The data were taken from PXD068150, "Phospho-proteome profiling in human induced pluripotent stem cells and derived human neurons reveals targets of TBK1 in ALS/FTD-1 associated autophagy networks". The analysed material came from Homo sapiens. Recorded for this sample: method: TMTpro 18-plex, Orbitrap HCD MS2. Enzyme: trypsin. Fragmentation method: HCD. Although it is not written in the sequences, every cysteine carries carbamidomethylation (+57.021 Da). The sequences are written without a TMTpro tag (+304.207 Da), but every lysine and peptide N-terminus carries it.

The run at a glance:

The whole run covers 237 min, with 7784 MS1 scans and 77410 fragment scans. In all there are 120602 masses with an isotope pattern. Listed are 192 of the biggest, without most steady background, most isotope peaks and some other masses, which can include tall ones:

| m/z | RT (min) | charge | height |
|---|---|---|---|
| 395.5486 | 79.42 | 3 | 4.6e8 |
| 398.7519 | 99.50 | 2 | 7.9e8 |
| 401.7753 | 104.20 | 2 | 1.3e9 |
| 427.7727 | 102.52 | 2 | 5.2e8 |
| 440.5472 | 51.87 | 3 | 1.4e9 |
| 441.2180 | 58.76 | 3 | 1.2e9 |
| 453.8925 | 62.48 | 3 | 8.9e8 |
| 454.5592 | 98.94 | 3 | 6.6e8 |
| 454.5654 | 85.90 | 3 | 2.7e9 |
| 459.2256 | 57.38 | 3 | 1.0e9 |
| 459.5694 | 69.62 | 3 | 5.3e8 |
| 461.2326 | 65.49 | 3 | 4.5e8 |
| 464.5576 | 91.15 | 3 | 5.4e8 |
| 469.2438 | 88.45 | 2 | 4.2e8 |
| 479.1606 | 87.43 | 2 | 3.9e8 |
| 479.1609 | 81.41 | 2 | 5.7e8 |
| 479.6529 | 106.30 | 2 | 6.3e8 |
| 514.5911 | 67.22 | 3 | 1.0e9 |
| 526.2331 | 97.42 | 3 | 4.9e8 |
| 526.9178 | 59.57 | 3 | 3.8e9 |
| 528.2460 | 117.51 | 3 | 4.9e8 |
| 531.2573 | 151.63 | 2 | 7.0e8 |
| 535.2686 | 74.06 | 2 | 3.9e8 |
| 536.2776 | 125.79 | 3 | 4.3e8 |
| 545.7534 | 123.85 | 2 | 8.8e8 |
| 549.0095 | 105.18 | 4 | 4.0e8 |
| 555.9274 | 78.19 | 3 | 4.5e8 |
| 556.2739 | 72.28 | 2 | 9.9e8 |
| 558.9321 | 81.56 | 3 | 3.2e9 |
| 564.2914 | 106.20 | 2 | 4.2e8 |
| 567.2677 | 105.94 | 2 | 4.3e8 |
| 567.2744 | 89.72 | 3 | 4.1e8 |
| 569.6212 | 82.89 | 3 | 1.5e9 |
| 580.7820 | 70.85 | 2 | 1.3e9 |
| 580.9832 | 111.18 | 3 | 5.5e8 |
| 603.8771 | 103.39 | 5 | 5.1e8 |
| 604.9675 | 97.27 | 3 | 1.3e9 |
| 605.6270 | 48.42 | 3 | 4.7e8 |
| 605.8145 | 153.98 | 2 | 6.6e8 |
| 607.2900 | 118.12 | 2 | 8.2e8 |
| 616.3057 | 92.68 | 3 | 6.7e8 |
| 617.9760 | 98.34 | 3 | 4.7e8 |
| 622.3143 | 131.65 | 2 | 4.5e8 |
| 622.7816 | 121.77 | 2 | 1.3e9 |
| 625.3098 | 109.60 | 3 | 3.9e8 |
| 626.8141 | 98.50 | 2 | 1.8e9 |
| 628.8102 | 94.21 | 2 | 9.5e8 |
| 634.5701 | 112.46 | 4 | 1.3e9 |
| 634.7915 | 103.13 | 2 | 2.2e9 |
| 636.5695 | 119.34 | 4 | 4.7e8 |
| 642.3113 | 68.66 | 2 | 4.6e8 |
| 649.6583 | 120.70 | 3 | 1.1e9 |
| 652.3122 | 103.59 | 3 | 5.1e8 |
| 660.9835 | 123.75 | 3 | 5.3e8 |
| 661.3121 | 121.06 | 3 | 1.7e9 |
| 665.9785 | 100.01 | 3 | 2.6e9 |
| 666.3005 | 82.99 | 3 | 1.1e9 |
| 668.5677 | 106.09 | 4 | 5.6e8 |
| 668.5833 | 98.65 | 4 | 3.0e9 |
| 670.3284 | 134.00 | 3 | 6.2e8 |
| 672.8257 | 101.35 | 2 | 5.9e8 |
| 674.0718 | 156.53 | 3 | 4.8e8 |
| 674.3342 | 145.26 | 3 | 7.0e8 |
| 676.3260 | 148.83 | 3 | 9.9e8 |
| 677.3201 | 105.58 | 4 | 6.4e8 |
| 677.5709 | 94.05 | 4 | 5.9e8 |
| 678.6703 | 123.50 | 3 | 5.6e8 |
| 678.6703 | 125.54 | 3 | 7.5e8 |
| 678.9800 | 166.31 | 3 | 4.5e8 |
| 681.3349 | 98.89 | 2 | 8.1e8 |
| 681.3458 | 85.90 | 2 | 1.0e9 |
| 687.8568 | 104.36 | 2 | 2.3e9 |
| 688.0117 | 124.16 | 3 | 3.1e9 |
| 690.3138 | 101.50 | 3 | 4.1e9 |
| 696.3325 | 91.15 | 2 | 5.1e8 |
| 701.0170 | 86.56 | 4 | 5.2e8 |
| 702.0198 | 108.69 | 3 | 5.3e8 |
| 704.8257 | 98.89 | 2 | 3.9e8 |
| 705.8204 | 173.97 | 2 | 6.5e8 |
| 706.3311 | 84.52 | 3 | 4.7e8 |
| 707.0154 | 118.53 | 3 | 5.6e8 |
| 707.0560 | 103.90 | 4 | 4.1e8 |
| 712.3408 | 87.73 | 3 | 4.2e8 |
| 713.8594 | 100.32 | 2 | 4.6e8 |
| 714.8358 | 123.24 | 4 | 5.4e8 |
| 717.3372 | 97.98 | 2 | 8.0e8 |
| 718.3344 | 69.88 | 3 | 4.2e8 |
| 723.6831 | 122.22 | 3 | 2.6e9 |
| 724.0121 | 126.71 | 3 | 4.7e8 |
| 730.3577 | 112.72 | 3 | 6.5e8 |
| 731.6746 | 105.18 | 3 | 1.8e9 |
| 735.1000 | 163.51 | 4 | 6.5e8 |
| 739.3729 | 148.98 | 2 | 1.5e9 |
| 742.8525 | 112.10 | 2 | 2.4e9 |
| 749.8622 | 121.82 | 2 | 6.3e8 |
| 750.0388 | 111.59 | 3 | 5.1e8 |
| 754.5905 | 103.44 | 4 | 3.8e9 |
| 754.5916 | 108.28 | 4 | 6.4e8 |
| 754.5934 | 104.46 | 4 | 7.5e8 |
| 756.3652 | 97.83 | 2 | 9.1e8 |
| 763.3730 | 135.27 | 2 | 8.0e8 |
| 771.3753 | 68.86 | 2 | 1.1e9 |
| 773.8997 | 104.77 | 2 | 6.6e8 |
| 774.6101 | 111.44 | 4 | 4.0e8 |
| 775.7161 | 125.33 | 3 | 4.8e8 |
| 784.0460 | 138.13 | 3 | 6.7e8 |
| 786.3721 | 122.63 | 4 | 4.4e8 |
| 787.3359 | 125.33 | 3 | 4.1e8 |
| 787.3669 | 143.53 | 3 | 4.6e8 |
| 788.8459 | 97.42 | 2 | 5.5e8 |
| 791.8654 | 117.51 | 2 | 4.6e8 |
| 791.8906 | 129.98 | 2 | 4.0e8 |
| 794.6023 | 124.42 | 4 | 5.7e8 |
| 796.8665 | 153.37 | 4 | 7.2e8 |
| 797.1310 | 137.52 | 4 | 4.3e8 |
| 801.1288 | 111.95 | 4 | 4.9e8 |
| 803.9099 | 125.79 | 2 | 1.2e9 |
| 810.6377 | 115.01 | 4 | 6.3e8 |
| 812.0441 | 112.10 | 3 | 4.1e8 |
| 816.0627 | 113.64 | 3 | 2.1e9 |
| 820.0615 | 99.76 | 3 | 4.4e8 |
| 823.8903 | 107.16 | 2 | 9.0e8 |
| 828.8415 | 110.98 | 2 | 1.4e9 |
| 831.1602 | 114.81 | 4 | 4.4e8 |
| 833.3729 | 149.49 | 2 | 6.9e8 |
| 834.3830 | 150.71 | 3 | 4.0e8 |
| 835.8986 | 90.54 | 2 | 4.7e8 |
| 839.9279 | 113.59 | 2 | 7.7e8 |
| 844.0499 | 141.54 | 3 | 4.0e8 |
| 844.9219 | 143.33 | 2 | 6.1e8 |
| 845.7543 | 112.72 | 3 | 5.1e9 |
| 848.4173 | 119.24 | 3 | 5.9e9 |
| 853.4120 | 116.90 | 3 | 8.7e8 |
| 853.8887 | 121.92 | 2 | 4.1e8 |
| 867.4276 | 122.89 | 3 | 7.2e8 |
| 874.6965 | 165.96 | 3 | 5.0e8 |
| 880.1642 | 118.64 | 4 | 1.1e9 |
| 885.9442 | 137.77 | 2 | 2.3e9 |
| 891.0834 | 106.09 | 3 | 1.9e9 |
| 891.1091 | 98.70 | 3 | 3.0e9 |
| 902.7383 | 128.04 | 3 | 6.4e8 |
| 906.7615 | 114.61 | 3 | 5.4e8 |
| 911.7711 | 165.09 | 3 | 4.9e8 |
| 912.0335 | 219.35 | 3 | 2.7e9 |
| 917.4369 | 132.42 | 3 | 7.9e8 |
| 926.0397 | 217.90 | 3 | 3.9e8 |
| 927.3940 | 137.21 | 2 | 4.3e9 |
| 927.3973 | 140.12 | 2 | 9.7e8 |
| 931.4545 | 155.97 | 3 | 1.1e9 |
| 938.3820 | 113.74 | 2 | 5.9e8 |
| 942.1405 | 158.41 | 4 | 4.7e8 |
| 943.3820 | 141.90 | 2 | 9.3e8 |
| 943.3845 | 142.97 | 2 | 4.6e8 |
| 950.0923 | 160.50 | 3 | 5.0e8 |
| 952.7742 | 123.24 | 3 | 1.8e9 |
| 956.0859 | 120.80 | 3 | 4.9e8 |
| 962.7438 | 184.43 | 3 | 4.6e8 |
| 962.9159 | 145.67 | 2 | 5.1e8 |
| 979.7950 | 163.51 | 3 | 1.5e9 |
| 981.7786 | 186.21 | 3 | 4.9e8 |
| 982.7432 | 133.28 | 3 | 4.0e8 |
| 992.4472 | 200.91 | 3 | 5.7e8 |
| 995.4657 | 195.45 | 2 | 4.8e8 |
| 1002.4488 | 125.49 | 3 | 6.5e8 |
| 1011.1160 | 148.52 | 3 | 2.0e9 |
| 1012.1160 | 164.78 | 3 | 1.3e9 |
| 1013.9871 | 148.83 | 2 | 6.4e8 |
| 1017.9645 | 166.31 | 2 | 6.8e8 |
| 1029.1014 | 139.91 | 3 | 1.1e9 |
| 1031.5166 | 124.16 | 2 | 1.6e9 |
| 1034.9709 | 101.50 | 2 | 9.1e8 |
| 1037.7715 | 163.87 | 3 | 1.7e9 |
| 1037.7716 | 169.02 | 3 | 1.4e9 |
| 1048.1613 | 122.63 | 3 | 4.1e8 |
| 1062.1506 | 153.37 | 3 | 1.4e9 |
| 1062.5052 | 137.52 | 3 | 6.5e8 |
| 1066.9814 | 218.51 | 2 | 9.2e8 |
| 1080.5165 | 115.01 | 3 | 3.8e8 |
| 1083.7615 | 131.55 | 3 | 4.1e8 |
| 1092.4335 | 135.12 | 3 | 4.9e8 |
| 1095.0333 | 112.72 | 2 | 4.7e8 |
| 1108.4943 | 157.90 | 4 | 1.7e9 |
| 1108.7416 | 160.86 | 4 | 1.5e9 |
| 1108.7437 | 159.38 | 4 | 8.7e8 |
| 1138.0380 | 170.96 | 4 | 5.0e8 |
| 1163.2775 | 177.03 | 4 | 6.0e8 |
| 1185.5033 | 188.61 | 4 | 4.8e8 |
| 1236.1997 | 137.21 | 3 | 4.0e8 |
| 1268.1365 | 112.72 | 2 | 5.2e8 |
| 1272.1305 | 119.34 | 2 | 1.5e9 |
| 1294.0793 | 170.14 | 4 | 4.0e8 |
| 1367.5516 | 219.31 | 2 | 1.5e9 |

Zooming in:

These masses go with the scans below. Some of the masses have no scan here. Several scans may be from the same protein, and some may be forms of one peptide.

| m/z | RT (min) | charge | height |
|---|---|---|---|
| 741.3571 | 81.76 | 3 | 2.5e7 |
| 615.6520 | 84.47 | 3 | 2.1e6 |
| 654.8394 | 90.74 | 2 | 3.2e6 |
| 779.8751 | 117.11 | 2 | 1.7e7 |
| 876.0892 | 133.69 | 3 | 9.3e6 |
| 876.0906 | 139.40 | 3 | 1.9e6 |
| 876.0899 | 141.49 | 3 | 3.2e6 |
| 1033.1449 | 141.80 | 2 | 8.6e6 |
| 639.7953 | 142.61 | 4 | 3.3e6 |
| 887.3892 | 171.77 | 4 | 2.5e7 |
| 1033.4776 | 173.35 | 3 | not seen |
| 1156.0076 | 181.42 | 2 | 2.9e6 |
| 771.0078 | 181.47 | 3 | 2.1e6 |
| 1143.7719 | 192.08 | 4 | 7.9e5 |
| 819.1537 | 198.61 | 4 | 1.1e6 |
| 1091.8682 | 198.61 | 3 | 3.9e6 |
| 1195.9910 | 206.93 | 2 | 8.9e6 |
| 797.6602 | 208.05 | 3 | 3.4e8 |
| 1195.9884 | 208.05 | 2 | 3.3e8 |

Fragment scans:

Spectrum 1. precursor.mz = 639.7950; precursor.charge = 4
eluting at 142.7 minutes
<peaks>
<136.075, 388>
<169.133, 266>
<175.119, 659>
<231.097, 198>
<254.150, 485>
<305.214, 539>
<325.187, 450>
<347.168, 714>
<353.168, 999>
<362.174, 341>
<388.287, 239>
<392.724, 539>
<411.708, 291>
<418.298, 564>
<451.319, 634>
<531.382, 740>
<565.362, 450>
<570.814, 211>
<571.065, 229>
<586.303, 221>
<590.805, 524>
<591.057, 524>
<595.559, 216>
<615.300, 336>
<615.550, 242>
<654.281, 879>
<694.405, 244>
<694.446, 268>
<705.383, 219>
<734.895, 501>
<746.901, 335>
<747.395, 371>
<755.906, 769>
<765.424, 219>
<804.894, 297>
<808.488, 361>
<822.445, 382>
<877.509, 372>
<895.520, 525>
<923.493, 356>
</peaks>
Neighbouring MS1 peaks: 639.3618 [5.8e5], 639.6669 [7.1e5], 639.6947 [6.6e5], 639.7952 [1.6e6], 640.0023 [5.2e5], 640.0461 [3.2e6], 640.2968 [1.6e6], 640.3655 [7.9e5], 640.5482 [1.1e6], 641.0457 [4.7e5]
Peak labels: -
Leading candidate: unknown

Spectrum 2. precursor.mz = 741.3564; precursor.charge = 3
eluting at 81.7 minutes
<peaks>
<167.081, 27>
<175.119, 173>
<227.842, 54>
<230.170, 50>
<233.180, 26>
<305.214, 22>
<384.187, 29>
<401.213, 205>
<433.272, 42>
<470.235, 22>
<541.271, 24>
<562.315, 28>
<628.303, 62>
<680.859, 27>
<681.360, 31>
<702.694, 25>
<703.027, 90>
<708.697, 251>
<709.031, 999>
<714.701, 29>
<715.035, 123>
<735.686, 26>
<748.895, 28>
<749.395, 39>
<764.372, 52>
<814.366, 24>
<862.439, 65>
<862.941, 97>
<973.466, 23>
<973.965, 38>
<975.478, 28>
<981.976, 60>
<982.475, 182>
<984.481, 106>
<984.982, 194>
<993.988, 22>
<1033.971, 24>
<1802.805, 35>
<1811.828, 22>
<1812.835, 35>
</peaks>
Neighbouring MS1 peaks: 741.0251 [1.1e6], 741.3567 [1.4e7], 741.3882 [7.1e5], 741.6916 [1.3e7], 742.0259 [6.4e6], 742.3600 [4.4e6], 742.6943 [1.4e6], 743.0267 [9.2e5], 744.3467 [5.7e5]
Peak labels: 175.119 = y1 | 401.213 = y3 | 433.272 = b1 | 562.315 = b2 | 764.372 = b4 | 748.895 = b8++ | 384.187 = y3-NH3 | 470.235 = y4-H3PO4 | 541.271 = y5-H3PO4 | 628.303 = y6-H3PO4 | 814.366 = y8-H3PO4 | 680.859 = y10-H3PO4++ | 862.439 = b11-H3PO4++ | 975.478 = b13-H3PO4++ | 708.697 = precursor-H3PO4+++ | 735.686 = precursor-NH3+++ | 305.214 = tag ion | 681.360 = y10-H3PO4++ isotope | 749.395 = b8++ isotope | 862.941 = b11-H3PO4++ isotope
Leading candidate: QESDKNGESAS(+79.97)PER (confidence 98%)
Protein: Mediator of DNA damage checkpoint protein 1 (MDC1, Q14676)

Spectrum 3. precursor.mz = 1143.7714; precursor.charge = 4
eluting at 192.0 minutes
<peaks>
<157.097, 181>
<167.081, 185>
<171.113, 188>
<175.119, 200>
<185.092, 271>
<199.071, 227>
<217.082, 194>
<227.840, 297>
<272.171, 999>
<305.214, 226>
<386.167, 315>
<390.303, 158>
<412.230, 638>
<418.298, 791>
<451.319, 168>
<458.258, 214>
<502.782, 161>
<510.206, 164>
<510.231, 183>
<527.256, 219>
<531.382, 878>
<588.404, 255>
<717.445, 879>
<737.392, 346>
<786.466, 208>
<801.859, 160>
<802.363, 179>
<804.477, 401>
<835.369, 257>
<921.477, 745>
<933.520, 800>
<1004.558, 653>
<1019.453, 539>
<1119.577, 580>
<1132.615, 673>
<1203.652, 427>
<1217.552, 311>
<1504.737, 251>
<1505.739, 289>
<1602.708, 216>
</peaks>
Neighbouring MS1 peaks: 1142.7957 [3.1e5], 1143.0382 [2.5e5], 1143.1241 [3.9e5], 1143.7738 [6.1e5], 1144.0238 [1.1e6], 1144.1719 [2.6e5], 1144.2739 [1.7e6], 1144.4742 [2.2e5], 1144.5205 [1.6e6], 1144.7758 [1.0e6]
Peak labels: 175.119 = y1 | 272.171 = y2 | 418.298 = b1 | 531.382 = b2 | 717.445 = b4 | 390.303 = a1 | 305.214 = tag ion
Leading candidate: LLEGY(+79.97)EIY(+79.97)VTPGVQPPPPQMGEIISCCGGTYLPSMPR selected as M+1 (confidence 10%); or LLEGY(+79.97)EIYVTPGVQPPPPQMGEIISCCGGTYLPS(+79.97)MPR selected as M+1 (confidence 10%); or LLEGYEIY(+79.97)VTPGVQPPPPQMGEIISCCGGTYLPS(+79.97)MPR selected as M+1 (confidence 5%)
These differ only in where the modification sits.
Protein: Mediator of DNA damage checkpoint protein 1 (MDC1, Q14676), if the peptide is right

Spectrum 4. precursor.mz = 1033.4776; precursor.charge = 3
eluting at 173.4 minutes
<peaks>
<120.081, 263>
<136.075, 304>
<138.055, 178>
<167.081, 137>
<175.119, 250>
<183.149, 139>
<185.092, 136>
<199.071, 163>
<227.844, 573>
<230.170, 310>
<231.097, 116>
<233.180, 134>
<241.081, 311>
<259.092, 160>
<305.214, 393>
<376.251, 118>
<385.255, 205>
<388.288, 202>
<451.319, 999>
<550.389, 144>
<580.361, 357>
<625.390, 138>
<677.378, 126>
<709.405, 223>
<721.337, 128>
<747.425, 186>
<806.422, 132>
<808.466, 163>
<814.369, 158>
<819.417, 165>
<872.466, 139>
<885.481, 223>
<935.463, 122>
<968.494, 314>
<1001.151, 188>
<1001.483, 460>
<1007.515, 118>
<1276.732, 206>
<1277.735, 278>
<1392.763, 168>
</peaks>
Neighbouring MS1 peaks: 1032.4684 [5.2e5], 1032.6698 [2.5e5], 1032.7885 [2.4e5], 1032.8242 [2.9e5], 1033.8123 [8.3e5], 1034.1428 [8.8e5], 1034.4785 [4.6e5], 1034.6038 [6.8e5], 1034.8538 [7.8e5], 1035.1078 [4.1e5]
Peak labels: 175.119 = y1 | 385.255 = y3 | 376.251 = b1 | 677.378 = b4 | 806.422 = b5 | 935.463 = b6 | 808.466 = y8-H3PO4 | 1276.732 = y13-H3PO4 | 305.214 = tag ion | 1277.735 = y13-H3PO4 isotope
Leading candidate: AATEEENS(+79.97)HGQAN(+0.98)GLLNAPS(+79.97)LGSPIR (confidence 65%); or AATEEEN(+0.98)S(+79.97)HGQANGLLNAPS(+79.97)LGSPIR (confidence 10%); or AATEEENS(+79.97)HGQANGLLNAPSLGS(+79.97)PIR selected as M+1 (confidence 5%)
Protein: Tau-tubulin kinase 2 (TTBK2, Q6IQ55), if the peptide is right

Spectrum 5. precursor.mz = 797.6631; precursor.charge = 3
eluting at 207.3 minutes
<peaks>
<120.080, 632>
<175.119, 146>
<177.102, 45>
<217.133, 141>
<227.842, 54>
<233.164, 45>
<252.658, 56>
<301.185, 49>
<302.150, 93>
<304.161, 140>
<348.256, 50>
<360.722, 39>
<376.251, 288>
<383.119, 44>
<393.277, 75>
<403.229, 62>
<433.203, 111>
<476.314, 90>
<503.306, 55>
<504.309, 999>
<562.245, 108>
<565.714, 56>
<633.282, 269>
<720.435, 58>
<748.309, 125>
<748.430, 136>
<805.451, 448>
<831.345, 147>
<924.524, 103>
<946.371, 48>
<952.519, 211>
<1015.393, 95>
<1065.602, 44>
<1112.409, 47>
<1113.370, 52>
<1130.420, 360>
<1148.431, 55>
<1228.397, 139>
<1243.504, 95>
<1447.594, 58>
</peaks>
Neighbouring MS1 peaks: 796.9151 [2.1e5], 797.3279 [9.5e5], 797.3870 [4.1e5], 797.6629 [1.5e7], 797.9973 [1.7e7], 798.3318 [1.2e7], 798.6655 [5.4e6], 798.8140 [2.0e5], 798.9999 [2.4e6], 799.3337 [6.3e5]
Peak labels: 175.119 = y1 | 304.161 = y2 | 433.203 = y3 | 562.245 = y4 | 633.282 = y5 | 748.309 = y6 | 376.251 = b1 | 504.309 = b2 | 748.430 = b4 | 805.451 = b5 | 952.519 = b6 | 1065.602 = b7 | 831.345 = y7-H3PO4 | 946.371 = y8-H3PO4 | 1113.370 = y9-H3PO4 | 1228.397 = y10-H3PO4 | 348.256 = a1 | 476.314 = a2 | 720.435 = a4 | 924.524 = a6 | 302.150 = internal PFG | 120.080 = Imm-F
Leading candidate: AQPFGFIDS(+79.97)DT(+79.97)DAEEER (confidence 99%)
Protein: Mediator of DNA damage checkpoint protein 1 (MDC1, Q14676)

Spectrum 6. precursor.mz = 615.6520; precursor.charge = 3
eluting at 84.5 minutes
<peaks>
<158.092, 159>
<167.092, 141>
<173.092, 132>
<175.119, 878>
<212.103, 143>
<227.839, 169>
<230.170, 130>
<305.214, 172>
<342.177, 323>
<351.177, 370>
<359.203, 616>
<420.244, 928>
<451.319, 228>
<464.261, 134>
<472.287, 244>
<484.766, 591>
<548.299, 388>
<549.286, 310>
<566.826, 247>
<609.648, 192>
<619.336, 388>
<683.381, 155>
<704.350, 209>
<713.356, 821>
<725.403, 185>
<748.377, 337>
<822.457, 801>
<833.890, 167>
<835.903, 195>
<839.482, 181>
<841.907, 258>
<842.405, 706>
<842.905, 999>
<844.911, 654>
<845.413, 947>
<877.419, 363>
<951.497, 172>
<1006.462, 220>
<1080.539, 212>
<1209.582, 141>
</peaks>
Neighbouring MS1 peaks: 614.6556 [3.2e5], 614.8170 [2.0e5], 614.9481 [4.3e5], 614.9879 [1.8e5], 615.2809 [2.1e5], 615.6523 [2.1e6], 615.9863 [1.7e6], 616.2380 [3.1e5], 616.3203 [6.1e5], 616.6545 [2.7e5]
Peak labels: 175.119 = y1 | 359.203 = y3 | 472.287 = y4 | 839.482 = y7 | 484.766 = y8++ | 549.286 = y9++ | 713.356 = y12++ | 420.244 = b1 | 548.299 = b2 | 619.336 = b3 | 748.377 = b4 | 877.419 = b5 | 1006.462 = b6 | 158.092 = y1-NH3 | 342.177 = y3-NH3 | 725.403 = y6-NH3 | 822.457 = y7-NH3 | 951.497 = y8-NH3 | 1080.539 = y9-NH3 | 1209.582 = y10-NH3 | 704.350 = y12-H2O++ | 609.648 = precursor-H2O+++ | 212.103 = internal PN | 305.214 = tag ion
Leading candidate: DQAEEEPNRIPSR (confidence 99%)
Protein: Mediator of DNA damage checkpoint protein 1 (MDC1, Q14676)

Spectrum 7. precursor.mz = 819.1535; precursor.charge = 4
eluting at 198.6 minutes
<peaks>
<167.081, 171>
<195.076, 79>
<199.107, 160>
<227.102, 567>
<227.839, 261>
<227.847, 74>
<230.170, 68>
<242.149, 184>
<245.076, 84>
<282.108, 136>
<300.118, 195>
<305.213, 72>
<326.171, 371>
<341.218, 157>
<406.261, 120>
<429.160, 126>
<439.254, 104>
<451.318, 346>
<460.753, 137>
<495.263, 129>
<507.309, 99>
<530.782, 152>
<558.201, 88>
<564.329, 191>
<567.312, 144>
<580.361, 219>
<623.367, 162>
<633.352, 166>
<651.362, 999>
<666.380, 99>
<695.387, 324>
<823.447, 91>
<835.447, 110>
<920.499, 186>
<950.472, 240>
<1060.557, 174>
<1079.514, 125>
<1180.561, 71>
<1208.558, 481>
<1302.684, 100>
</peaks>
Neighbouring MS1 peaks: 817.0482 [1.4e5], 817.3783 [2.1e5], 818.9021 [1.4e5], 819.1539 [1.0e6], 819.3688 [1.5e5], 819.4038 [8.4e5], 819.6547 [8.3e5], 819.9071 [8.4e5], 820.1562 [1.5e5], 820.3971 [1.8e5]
Peak labels: 451.318 = y1 | 580.361 = y2 | 695.387 = y3 | 823.447 = y4 | 920.499 = y5 | 460.753 = y5++ | 406.261 = b1 | 507.309 = b2 | 564.329 = b3 | 651.362 = b4 | 835.447 = b6 | 950.472 = b7 | 1079.514 = b8 | 1208.558 = b9 | 495.263 = y6-H3PO4++ | 1060.557 = y7-H3PO4 | 530.782 = y7-H3PO4++ | 1302.684 = y9-H3PO4 | 633.352 = b4-H2O | 623.367 = a4 | 1180.561 = a9 | 199.107 = internal EP-CO | 227.102 = internal EP | 242.149 = internal LQ | 245.076 = internal DE | 282.108 = internal PSD-H2O | 300.118 = internal PSD | 326.171 = internal PEV | 341.218 = internal VLQ | 429.160 = internal PSDE | 439.254 = internal PEVL | 558.201 = internal PSDEE | 567.312 = internal PEVLQ | 666.380 = internal PEVLQV | 305.213 = tag ion
Leading candidate: TTGSPSDEEPEVLQVLEAS(+79.97)PQDEK (confidence 99%)
Protein: Tau-tubulin kinase 2 (TTBK2, Q6IQ55)

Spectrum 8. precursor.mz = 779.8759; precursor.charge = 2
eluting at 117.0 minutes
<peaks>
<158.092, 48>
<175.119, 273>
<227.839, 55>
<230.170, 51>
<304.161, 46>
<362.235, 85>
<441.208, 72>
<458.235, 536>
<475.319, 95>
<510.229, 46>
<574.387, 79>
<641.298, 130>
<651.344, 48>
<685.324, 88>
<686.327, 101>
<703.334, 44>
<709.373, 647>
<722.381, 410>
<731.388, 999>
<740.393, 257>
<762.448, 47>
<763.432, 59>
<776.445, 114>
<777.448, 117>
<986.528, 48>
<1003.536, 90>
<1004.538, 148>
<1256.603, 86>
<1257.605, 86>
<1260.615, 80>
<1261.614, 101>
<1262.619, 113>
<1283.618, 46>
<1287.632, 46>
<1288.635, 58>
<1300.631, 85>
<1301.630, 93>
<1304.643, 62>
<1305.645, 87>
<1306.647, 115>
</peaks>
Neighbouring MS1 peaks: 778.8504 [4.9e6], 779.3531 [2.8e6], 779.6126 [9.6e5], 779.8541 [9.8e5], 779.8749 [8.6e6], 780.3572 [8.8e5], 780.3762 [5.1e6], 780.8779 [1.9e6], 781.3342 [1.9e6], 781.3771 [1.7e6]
Peak labels: 175.119 = y1 | 304.161 = y2 | 458.235 = y4 | 362.235 = b1 | 475.319 = b2 | 574.387 = b3 | 776.445 = b5 | 158.092 = y1-NH3 | 441.208 = y4-NH3 | 685.324 = y7-H3PO4 | 1003.536 = b8-H3PO4
Leading candidate: GLVSDGTS(+79.97)PGER (confidence 70%); or GLVS(+79.97)DGTSPGER (confidence 20%); or GLVSDGT(+79.97)SPGER (confidence 5%)
These differ only in where the modification sits.
Protein: SH2B adapter protein 1 (SH2B1, Q9NRF2)

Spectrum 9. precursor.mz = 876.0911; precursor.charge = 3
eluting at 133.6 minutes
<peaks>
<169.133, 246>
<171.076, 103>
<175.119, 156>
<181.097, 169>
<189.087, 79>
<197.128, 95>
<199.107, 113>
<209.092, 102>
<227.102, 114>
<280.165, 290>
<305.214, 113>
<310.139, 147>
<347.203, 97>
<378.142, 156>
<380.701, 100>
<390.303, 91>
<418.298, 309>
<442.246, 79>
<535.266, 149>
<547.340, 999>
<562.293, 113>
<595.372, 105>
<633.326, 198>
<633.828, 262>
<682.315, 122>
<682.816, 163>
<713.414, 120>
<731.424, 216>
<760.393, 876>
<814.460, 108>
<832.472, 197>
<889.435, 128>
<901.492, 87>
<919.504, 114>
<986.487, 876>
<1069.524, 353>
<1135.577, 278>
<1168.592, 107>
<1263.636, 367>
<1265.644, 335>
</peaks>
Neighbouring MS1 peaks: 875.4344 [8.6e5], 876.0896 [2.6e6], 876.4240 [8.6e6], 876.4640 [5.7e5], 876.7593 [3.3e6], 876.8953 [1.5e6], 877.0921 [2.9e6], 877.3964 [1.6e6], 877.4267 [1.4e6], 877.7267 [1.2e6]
Peak labels: 175.119 = y1 | 347.203 = y3 | 562.293 = y5 | 760.393 = y7 | 380.701 = y7++ | 889.435 = y8 | 986.487 = y9 | 682.315 = y12++ | 418.298 = b1 | 547.340 = b2 | 731.424 = b4 | 832.472 = b5 | 919.504 = b6 | 1135.577 = b8 | 1263.636 = b9 | 1069.524 = y10-H3PO4 | 535.266 = y10-H3PO4++ | 1168.592 = y11-H3PO4 | 1265.644 = y12-H3PO4 | 633.326 = y12-H3PO4++ | 713.414 = b4-H2O | 814.460 = b5-H2O | 901.492 = b6-H2O | 390.303 = a1 | 169.133 = internal PV-CO | 171.076 = internal ST-H2O | 181.097 = internal PT-H2O | 189.087 = internal ST | 197.128 = internal PV | 199.107 = internal PT | 209.092 = internal EP-H2O | 227.102 = internal EP | 378.142 = internal PVT(+79.97) | 305.214 = tag ion | 633.828 = y12-H3PO4++ isotope | 682.816 = y12++ isotope
Leading candidate: LEPSTSTDQPVT(+79.97)PEPTSQATR (confidence 99%)
Protein: Mediator of DNA damage checkpoint protein 1 (MDC1, Q14676)

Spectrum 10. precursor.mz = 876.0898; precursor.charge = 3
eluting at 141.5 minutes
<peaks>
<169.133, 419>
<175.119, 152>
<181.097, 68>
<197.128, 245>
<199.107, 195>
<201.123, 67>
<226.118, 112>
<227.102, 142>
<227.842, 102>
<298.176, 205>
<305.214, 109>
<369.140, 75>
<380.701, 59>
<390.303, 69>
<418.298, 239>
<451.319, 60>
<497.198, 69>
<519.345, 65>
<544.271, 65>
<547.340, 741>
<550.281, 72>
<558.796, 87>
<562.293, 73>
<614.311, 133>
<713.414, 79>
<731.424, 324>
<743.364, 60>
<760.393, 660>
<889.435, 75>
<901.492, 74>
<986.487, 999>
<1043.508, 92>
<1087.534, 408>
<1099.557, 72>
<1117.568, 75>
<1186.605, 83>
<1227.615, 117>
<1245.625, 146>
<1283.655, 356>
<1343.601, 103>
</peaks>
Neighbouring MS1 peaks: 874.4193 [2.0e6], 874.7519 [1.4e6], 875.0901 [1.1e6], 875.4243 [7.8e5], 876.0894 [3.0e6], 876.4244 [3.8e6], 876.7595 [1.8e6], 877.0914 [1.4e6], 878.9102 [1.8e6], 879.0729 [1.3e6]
Peak labels: 175.119 = y1 | 562.293 = y5 | 760.393 = y7 | 380.701 = y7++ | 889.435 = y8 | 986.487 = y9 | 1087.534 = y10 | 544.271 = y10++ | 1186.605 = y11 | 1283.655 = y12 | 418.298 = b1 | 547.340 = b2 | 731.424 = b4 | 1343.601 = b9 | 743.364 = y7-NH3 | 713.414 = b4-H2O | 901.492 = b6-H3PO4 | 1117.568 = b8-H3PO4 | 1245.625 = b9-H3PO4 | 390.303 = a1 | 519.345 = a2 | 169.133 = internal PV-CO | 181.097 = internal TP-H2O | 197.128 = internal PV | 199.107 = internal TP | 201.123 = internal VT | 226.118 = internal QP | 227.102 = internal EP | 298.176 = internal PVT | 305.214 = tag ion
Leading candidate: LEPSTS(+79.97)TDQPVTPEPTSQATR (confidence 40%); or LEPST(+79.97)STDQPVTPEPTSQATR (confidence 40%); or LEPSTST(+79.97)DQPVTPEPTSQATR (confidence 15%)
These differ only in where the modification sits.
Protein: Mediator of DNA damage checkpoint protein 1 (MDC1, Q14676)

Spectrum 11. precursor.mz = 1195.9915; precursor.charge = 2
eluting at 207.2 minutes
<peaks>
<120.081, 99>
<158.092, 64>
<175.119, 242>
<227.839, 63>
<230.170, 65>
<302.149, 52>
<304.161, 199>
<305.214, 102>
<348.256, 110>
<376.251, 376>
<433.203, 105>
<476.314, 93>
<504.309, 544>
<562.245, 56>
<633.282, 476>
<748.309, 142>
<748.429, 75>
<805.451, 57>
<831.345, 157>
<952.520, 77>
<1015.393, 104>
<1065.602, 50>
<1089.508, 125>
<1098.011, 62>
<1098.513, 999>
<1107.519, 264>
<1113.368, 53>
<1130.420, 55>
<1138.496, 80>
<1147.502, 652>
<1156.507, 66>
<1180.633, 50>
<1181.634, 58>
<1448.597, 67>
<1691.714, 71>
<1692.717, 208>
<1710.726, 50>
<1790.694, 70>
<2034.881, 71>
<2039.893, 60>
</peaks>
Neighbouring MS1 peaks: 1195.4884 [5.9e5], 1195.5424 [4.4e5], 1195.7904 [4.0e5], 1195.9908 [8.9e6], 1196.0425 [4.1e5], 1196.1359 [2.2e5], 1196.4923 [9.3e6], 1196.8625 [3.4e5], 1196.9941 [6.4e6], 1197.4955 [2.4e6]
Same neutral mass as scan 5, in a different charge state and at about the same time. Shared peaks include scan 5's b6, b7, y1, y2, y3, y4, y5 and y6.
Peak labels: 175.119 = y1 | 304.161 = y2 | 433.203 = y3 | 562.245 = y4 | 633.282 = y5 | 748.309 = y6 | 376.251 = b1 | 504.309 = b2 | 748.429 = b4 | 805.451 = b5 | 952.520 = b6 | 1065.602 = b7 | 1180.633 = b8 | 158.092 = y1-NH3 | 831.345 = y7-H3PO4 | 1113.368 = y9-H3PO4 | 348.256 = a1 | 476.314 = a2 | 302.149 = internal PFG | 120.081 = Imm-F | 305.214 = tag ion | 1181.634 = b8 isotope
Leading candidate: AQPFGFIDS(+79.97)DT(+79.97)DAEEER (confidence 99%)
Protein: Mediator of DNA damage checkpoint protein 1 (MDC1, Q14676)

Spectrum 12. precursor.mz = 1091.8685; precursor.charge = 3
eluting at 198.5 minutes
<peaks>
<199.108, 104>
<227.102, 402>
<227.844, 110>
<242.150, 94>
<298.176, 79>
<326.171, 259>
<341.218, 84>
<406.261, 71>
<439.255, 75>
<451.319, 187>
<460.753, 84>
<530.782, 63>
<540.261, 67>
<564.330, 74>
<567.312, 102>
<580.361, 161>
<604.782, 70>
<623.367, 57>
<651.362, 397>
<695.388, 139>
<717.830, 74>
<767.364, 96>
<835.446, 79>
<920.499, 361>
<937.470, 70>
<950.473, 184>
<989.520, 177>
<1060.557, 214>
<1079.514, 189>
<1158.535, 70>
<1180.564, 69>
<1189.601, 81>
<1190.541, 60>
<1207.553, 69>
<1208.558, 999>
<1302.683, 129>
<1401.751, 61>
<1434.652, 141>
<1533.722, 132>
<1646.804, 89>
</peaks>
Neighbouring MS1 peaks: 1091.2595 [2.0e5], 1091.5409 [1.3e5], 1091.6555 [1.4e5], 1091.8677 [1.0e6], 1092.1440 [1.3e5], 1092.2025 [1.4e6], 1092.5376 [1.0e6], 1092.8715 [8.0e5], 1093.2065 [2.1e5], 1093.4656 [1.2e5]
The same neutral mass as scan 7, in a different charge state and at about the same time. Recurring here: scan 7's b7, b8, b9, y1, y2, y3, y5 and y5++.
Peak labels: 451.319 = y1 | 580.361 = y2 | 695.388 = y3 | 920.499 = y5 | 460.753 = y5++ | 1158.535 = y7 | 406.261 = b1 | 564.330 = b3 | 651.362 = b4 | 835.446 = b6 | 950.473 = b7 | 1079.514 = b8 | 1208.558 = b9 | 1434.652 = b11 | 1533.722 = b12 | 1646.804 = b13 | 989.520 = y6-H3PO4 | 1060.557 = y7-H3PO4 | 530.782 = y7-H3PO4++ | 1189.601 = y8-H3PO4 | 1302.683 = y9-H3PO4 | 1401.751 = y10-H3PO4 | 1190.541 = b9-H2O | 623.367 = a4 | 1180.564 = a9 | 199.108 = internal EP-CO | 227.102 = internal EP | 242.150 = internal LQ | 326.171 = internal PEV | 341.218 = internal VLQ | 439.255 = internal PEVL | 567.312 = internal PEVLQ
Leading candidate: TTGSPSDEEPEVLQVLEAS(+79.97)PQDEK (confidence 99%)
Protein: Tau-tubulin kinase 2 (TTBK2, Q6IQ55)

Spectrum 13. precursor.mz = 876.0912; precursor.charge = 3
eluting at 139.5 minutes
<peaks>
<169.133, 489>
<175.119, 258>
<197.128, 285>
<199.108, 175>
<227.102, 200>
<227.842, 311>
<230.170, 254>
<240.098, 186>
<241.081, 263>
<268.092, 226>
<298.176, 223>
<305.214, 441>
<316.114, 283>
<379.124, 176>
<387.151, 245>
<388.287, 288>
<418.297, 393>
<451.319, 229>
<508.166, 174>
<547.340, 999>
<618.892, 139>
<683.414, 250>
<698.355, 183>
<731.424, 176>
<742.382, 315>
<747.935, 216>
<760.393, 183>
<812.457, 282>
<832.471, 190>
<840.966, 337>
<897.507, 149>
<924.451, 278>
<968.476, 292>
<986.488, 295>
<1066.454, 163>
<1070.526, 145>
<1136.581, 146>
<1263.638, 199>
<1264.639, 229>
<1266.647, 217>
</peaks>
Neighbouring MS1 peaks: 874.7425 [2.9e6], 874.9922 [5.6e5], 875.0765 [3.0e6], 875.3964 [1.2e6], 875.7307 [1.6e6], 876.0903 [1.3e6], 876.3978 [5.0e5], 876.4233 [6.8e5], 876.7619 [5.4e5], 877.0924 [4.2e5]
Same precursor as scan 9, but 6 min later. The peaks in common include scan 9's b1, b2, b4, b5, b9, y1, y7 and y9.
Peak labels: 175.119 = y1 | 760.393 = y7 | 986.488 = y9 | 418.297 = b1 | 547.340 = b2 | 731.424 = b4 | 832.471 = b5 | 1263.638 = b9 | 742.382 = y7-H2O | 968.476 = y9-H2O | 305.214 = tag ion | 1264.639 = b9 isotope
Leading candidate: LEPSTSTDQPVT(+79.97)PEPTSQATR (confidence 50%); or LEPSTSTDQPVTPEPTS(+79.97)QATR (confidence 15%); or LEPSTSTDQPVTPEPT(+79.97)SQATR (confidence 10%); or LEPSTSTDQPVTPEPTSQAT(+79.97)R (confidence 10%)
These differ only in where the modification sits.
Protein: Mediator of DNA damage checkpoint protein 1 (MDC1, Q14676)

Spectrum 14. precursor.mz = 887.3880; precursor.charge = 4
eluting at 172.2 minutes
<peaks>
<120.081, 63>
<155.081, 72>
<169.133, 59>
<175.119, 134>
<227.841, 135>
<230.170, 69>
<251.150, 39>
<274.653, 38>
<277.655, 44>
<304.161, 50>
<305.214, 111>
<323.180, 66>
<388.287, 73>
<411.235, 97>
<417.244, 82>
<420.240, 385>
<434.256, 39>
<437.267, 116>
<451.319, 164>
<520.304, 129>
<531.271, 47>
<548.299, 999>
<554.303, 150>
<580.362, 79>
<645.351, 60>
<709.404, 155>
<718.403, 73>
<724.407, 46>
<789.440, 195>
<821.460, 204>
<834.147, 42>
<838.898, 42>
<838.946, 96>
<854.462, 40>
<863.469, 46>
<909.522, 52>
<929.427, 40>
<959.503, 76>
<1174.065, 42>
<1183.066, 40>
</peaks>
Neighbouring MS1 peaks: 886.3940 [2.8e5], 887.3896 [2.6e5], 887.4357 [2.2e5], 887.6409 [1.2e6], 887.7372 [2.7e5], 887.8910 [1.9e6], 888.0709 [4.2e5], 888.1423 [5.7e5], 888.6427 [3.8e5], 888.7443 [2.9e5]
Peak labels: 175.119 = y1 | 304.161 = y2 | 417.244 = y3 | 554.303 = y4 | 277.655 = y4++ | 724.407 = y6 | 821.460 = y7 | 411.235 = y7++ | 420.240 = b1 | 548.299 = b2 | 645.351 = b3 | 531.271 = b2-NH3 | 520.304 = a2 | 155.081 = internal PG | 251.150 = internal IH | 120.081 = Imm-F | 305.214 = tag ion
Leading candidate: DQPPFGDS(+79.97)DDS(+79.97)VEADKSS(+79.97)PGIHLER (confidence 30%); or DQPPFGDS(+79.97)DDSVEADKS(+79.97)S(+79.97)PGIHLER (confidence 30%); or DQPPFGDSDDS(+79.97)VEADKS(+79.97)S(+79.97)PGIHLER (confidence 25%); or DQPPFGDS(+79.97)DDS(+79.97)VEADKS(+79.97)SPGIHLER (confidence 5%)
These differ only in where the modification sits.
Protein: Mediator of DNA damage checkpoint protein 1 (MDC1, Q14676)

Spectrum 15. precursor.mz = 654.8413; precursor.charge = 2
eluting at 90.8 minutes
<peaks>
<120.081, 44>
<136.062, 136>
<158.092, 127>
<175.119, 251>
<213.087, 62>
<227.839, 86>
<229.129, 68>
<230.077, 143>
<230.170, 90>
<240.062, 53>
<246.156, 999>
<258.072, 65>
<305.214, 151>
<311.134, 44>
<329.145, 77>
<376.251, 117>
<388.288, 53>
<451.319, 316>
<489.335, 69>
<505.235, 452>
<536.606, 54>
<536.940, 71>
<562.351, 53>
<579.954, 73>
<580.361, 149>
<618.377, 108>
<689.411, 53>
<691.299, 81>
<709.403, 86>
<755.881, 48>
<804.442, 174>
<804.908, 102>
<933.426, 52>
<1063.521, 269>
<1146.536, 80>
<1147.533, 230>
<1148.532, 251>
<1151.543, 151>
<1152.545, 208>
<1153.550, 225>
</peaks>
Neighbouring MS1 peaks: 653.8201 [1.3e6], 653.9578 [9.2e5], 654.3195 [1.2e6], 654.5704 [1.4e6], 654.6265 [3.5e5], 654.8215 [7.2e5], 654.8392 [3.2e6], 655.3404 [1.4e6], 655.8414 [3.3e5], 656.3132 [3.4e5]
Peak labels: 175.119 = y1 | 246.156 = y2 | 505.235 = y5 | 691.299 = y7 | 933.426 = y9 | 376.251 = b1 | 489.335 = b2 | 618.377 = b3 | 689.411 = b4 | 804.442 = b5 | 1063.521 = b8 | 158.092 = y1-NH3 | 229.129 = y2-NH3 | 305.214 = tag ion
Leading candidate: ALEADSGDAR (confidence 99%)
Protein: Suppressor APC domain-containing protein 2 (SAPCD2, Q86UD0)

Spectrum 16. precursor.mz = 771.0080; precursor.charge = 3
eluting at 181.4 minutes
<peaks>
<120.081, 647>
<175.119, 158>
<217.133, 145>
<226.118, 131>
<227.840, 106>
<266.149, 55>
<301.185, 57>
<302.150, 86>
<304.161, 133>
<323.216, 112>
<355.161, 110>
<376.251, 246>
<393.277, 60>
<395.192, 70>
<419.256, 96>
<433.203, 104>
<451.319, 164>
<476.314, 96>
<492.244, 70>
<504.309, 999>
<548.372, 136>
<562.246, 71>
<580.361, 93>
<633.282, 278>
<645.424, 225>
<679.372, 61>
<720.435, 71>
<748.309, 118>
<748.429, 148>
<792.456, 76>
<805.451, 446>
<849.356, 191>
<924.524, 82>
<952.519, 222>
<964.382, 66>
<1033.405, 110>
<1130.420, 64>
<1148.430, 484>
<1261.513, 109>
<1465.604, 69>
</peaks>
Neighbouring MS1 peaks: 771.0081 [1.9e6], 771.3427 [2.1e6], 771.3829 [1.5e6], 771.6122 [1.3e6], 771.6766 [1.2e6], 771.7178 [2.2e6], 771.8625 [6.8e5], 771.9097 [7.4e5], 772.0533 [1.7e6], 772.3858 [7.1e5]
Against scan 5, the neutral mass is about 79.97 Da lighter. Recurring here: that scan's b5, b6, y1, y2, y3, y4, y5 and y6.
Peak labels: 175.119 = y1 | 304.161 = y2 | 433.203 = y3 | 562.246 = y4 | 633.282 = y5 | 748.309 = y6 | 849.356 = y7 | 964.382 = y8 | 376.251 = b1 | 504.309 = b2 | 748.429 = b4 | 805.451 = b5 | 952.519 = b6 | 1033.405 = y9-H3PO4 | 1148.430 = y10-H3PO4 | 1261.513 = y11-H3PO4 | 1465.604 = y13-H3PO4 | 476.314 = a2 | 720.435 = a4 | 924.524 = a6 | 226.118 = internal QP | 302.150 = internal PFG | 120.081 = Imm-F
Leading candidate: AQPFGFIDS(+79.97)DTDAEEER (confidence 99%)
Protein: Mediator of DNA damage checkpoint protein 1 (MDC1, Q14676)

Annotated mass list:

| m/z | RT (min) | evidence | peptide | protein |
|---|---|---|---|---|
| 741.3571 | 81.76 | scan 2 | QESDKNGESAS(+79.97)PER | MDC1 |
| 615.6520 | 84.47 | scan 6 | DQAEEEPNRIPSR | MDC1 |
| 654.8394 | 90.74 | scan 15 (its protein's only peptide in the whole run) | ALEADSGDAR | SAPCD2 (rests on one peptide) |
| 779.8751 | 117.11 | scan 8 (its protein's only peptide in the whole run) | GLVSDGTS(+79.97)PGER (site uncertain) | SH2B1 (rests on one peptide) |
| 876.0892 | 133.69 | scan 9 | LEPSTSTDQPVT(+79.97)PEPTSQATR | MDC1 |
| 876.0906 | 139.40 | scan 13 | LEPSTSTDQPVT(+79.97)PEPTSQATR (site uncertain) | MDC1 |
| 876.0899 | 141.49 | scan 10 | LEPSTS(+79.97)TDQPVTPEPTSQATR (site uncertain) | MDC1 |
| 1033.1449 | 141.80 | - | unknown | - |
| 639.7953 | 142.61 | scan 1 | unknown | - |
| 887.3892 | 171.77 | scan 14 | DQPPFGDS(+79.97)DDS(+79.97)VEADKSS(+79.97)PGIHLER (site uncertain) | MDC1 |
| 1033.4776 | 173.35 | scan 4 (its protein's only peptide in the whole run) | AATEEENS(+79.97)HGQAN(+0.98)GLLNAPS(+79.97)LGSPIR (uncertain) | TTBK2, if the peptide is right (rests on one peptide) |
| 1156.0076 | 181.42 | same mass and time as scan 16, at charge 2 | AQPFGFIDS(+79.97)DTDAEEER | MDC1 |
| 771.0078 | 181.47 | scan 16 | AQPFGFIDS(+79.97)DTDAEEER | MDC1 |
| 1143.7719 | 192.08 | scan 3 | LLEGY(+79.97)EIY(+79.97)VTPGVQPPPPQMGEIISCCGGTYLPSMPR selected as M+1 (only a guess) | MDC1, if the peptide is right |
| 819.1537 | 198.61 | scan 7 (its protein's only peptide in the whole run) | TTGSPSDEEPEVLQVLEAS(+79.97)PQDEK | TTBK2 (rests on one peptide) |
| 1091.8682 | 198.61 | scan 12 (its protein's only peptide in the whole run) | TTGSPSDEEPEVLQVLEAS(+79.97)PQDEK | TTBK2 (rests on one peptide) |
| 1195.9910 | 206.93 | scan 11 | AQPFGFIDS(+79.97)DT(+79.97)DAEEER | MDC1 |
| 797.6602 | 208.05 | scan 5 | AQPFGFIDS(+79.97)DT(+79.97)DAEEER | MDC1 |
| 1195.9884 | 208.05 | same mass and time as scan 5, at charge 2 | AQPFGFIDS(+79.97)DT(+79.97)DAEEER | MDC1 |

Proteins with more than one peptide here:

- Scans 2, 5, 6, 9, 10, 11, 13, 14 and 16: 5 peptides of Mediator of DNA damage checkpoint protein 1 (MDC1, Q14676). These scans cover residues 321-337, 488-512, 872-885, 1414-1434 and 1867-1879 of its 2089 residues. Scan 3 may belong here too.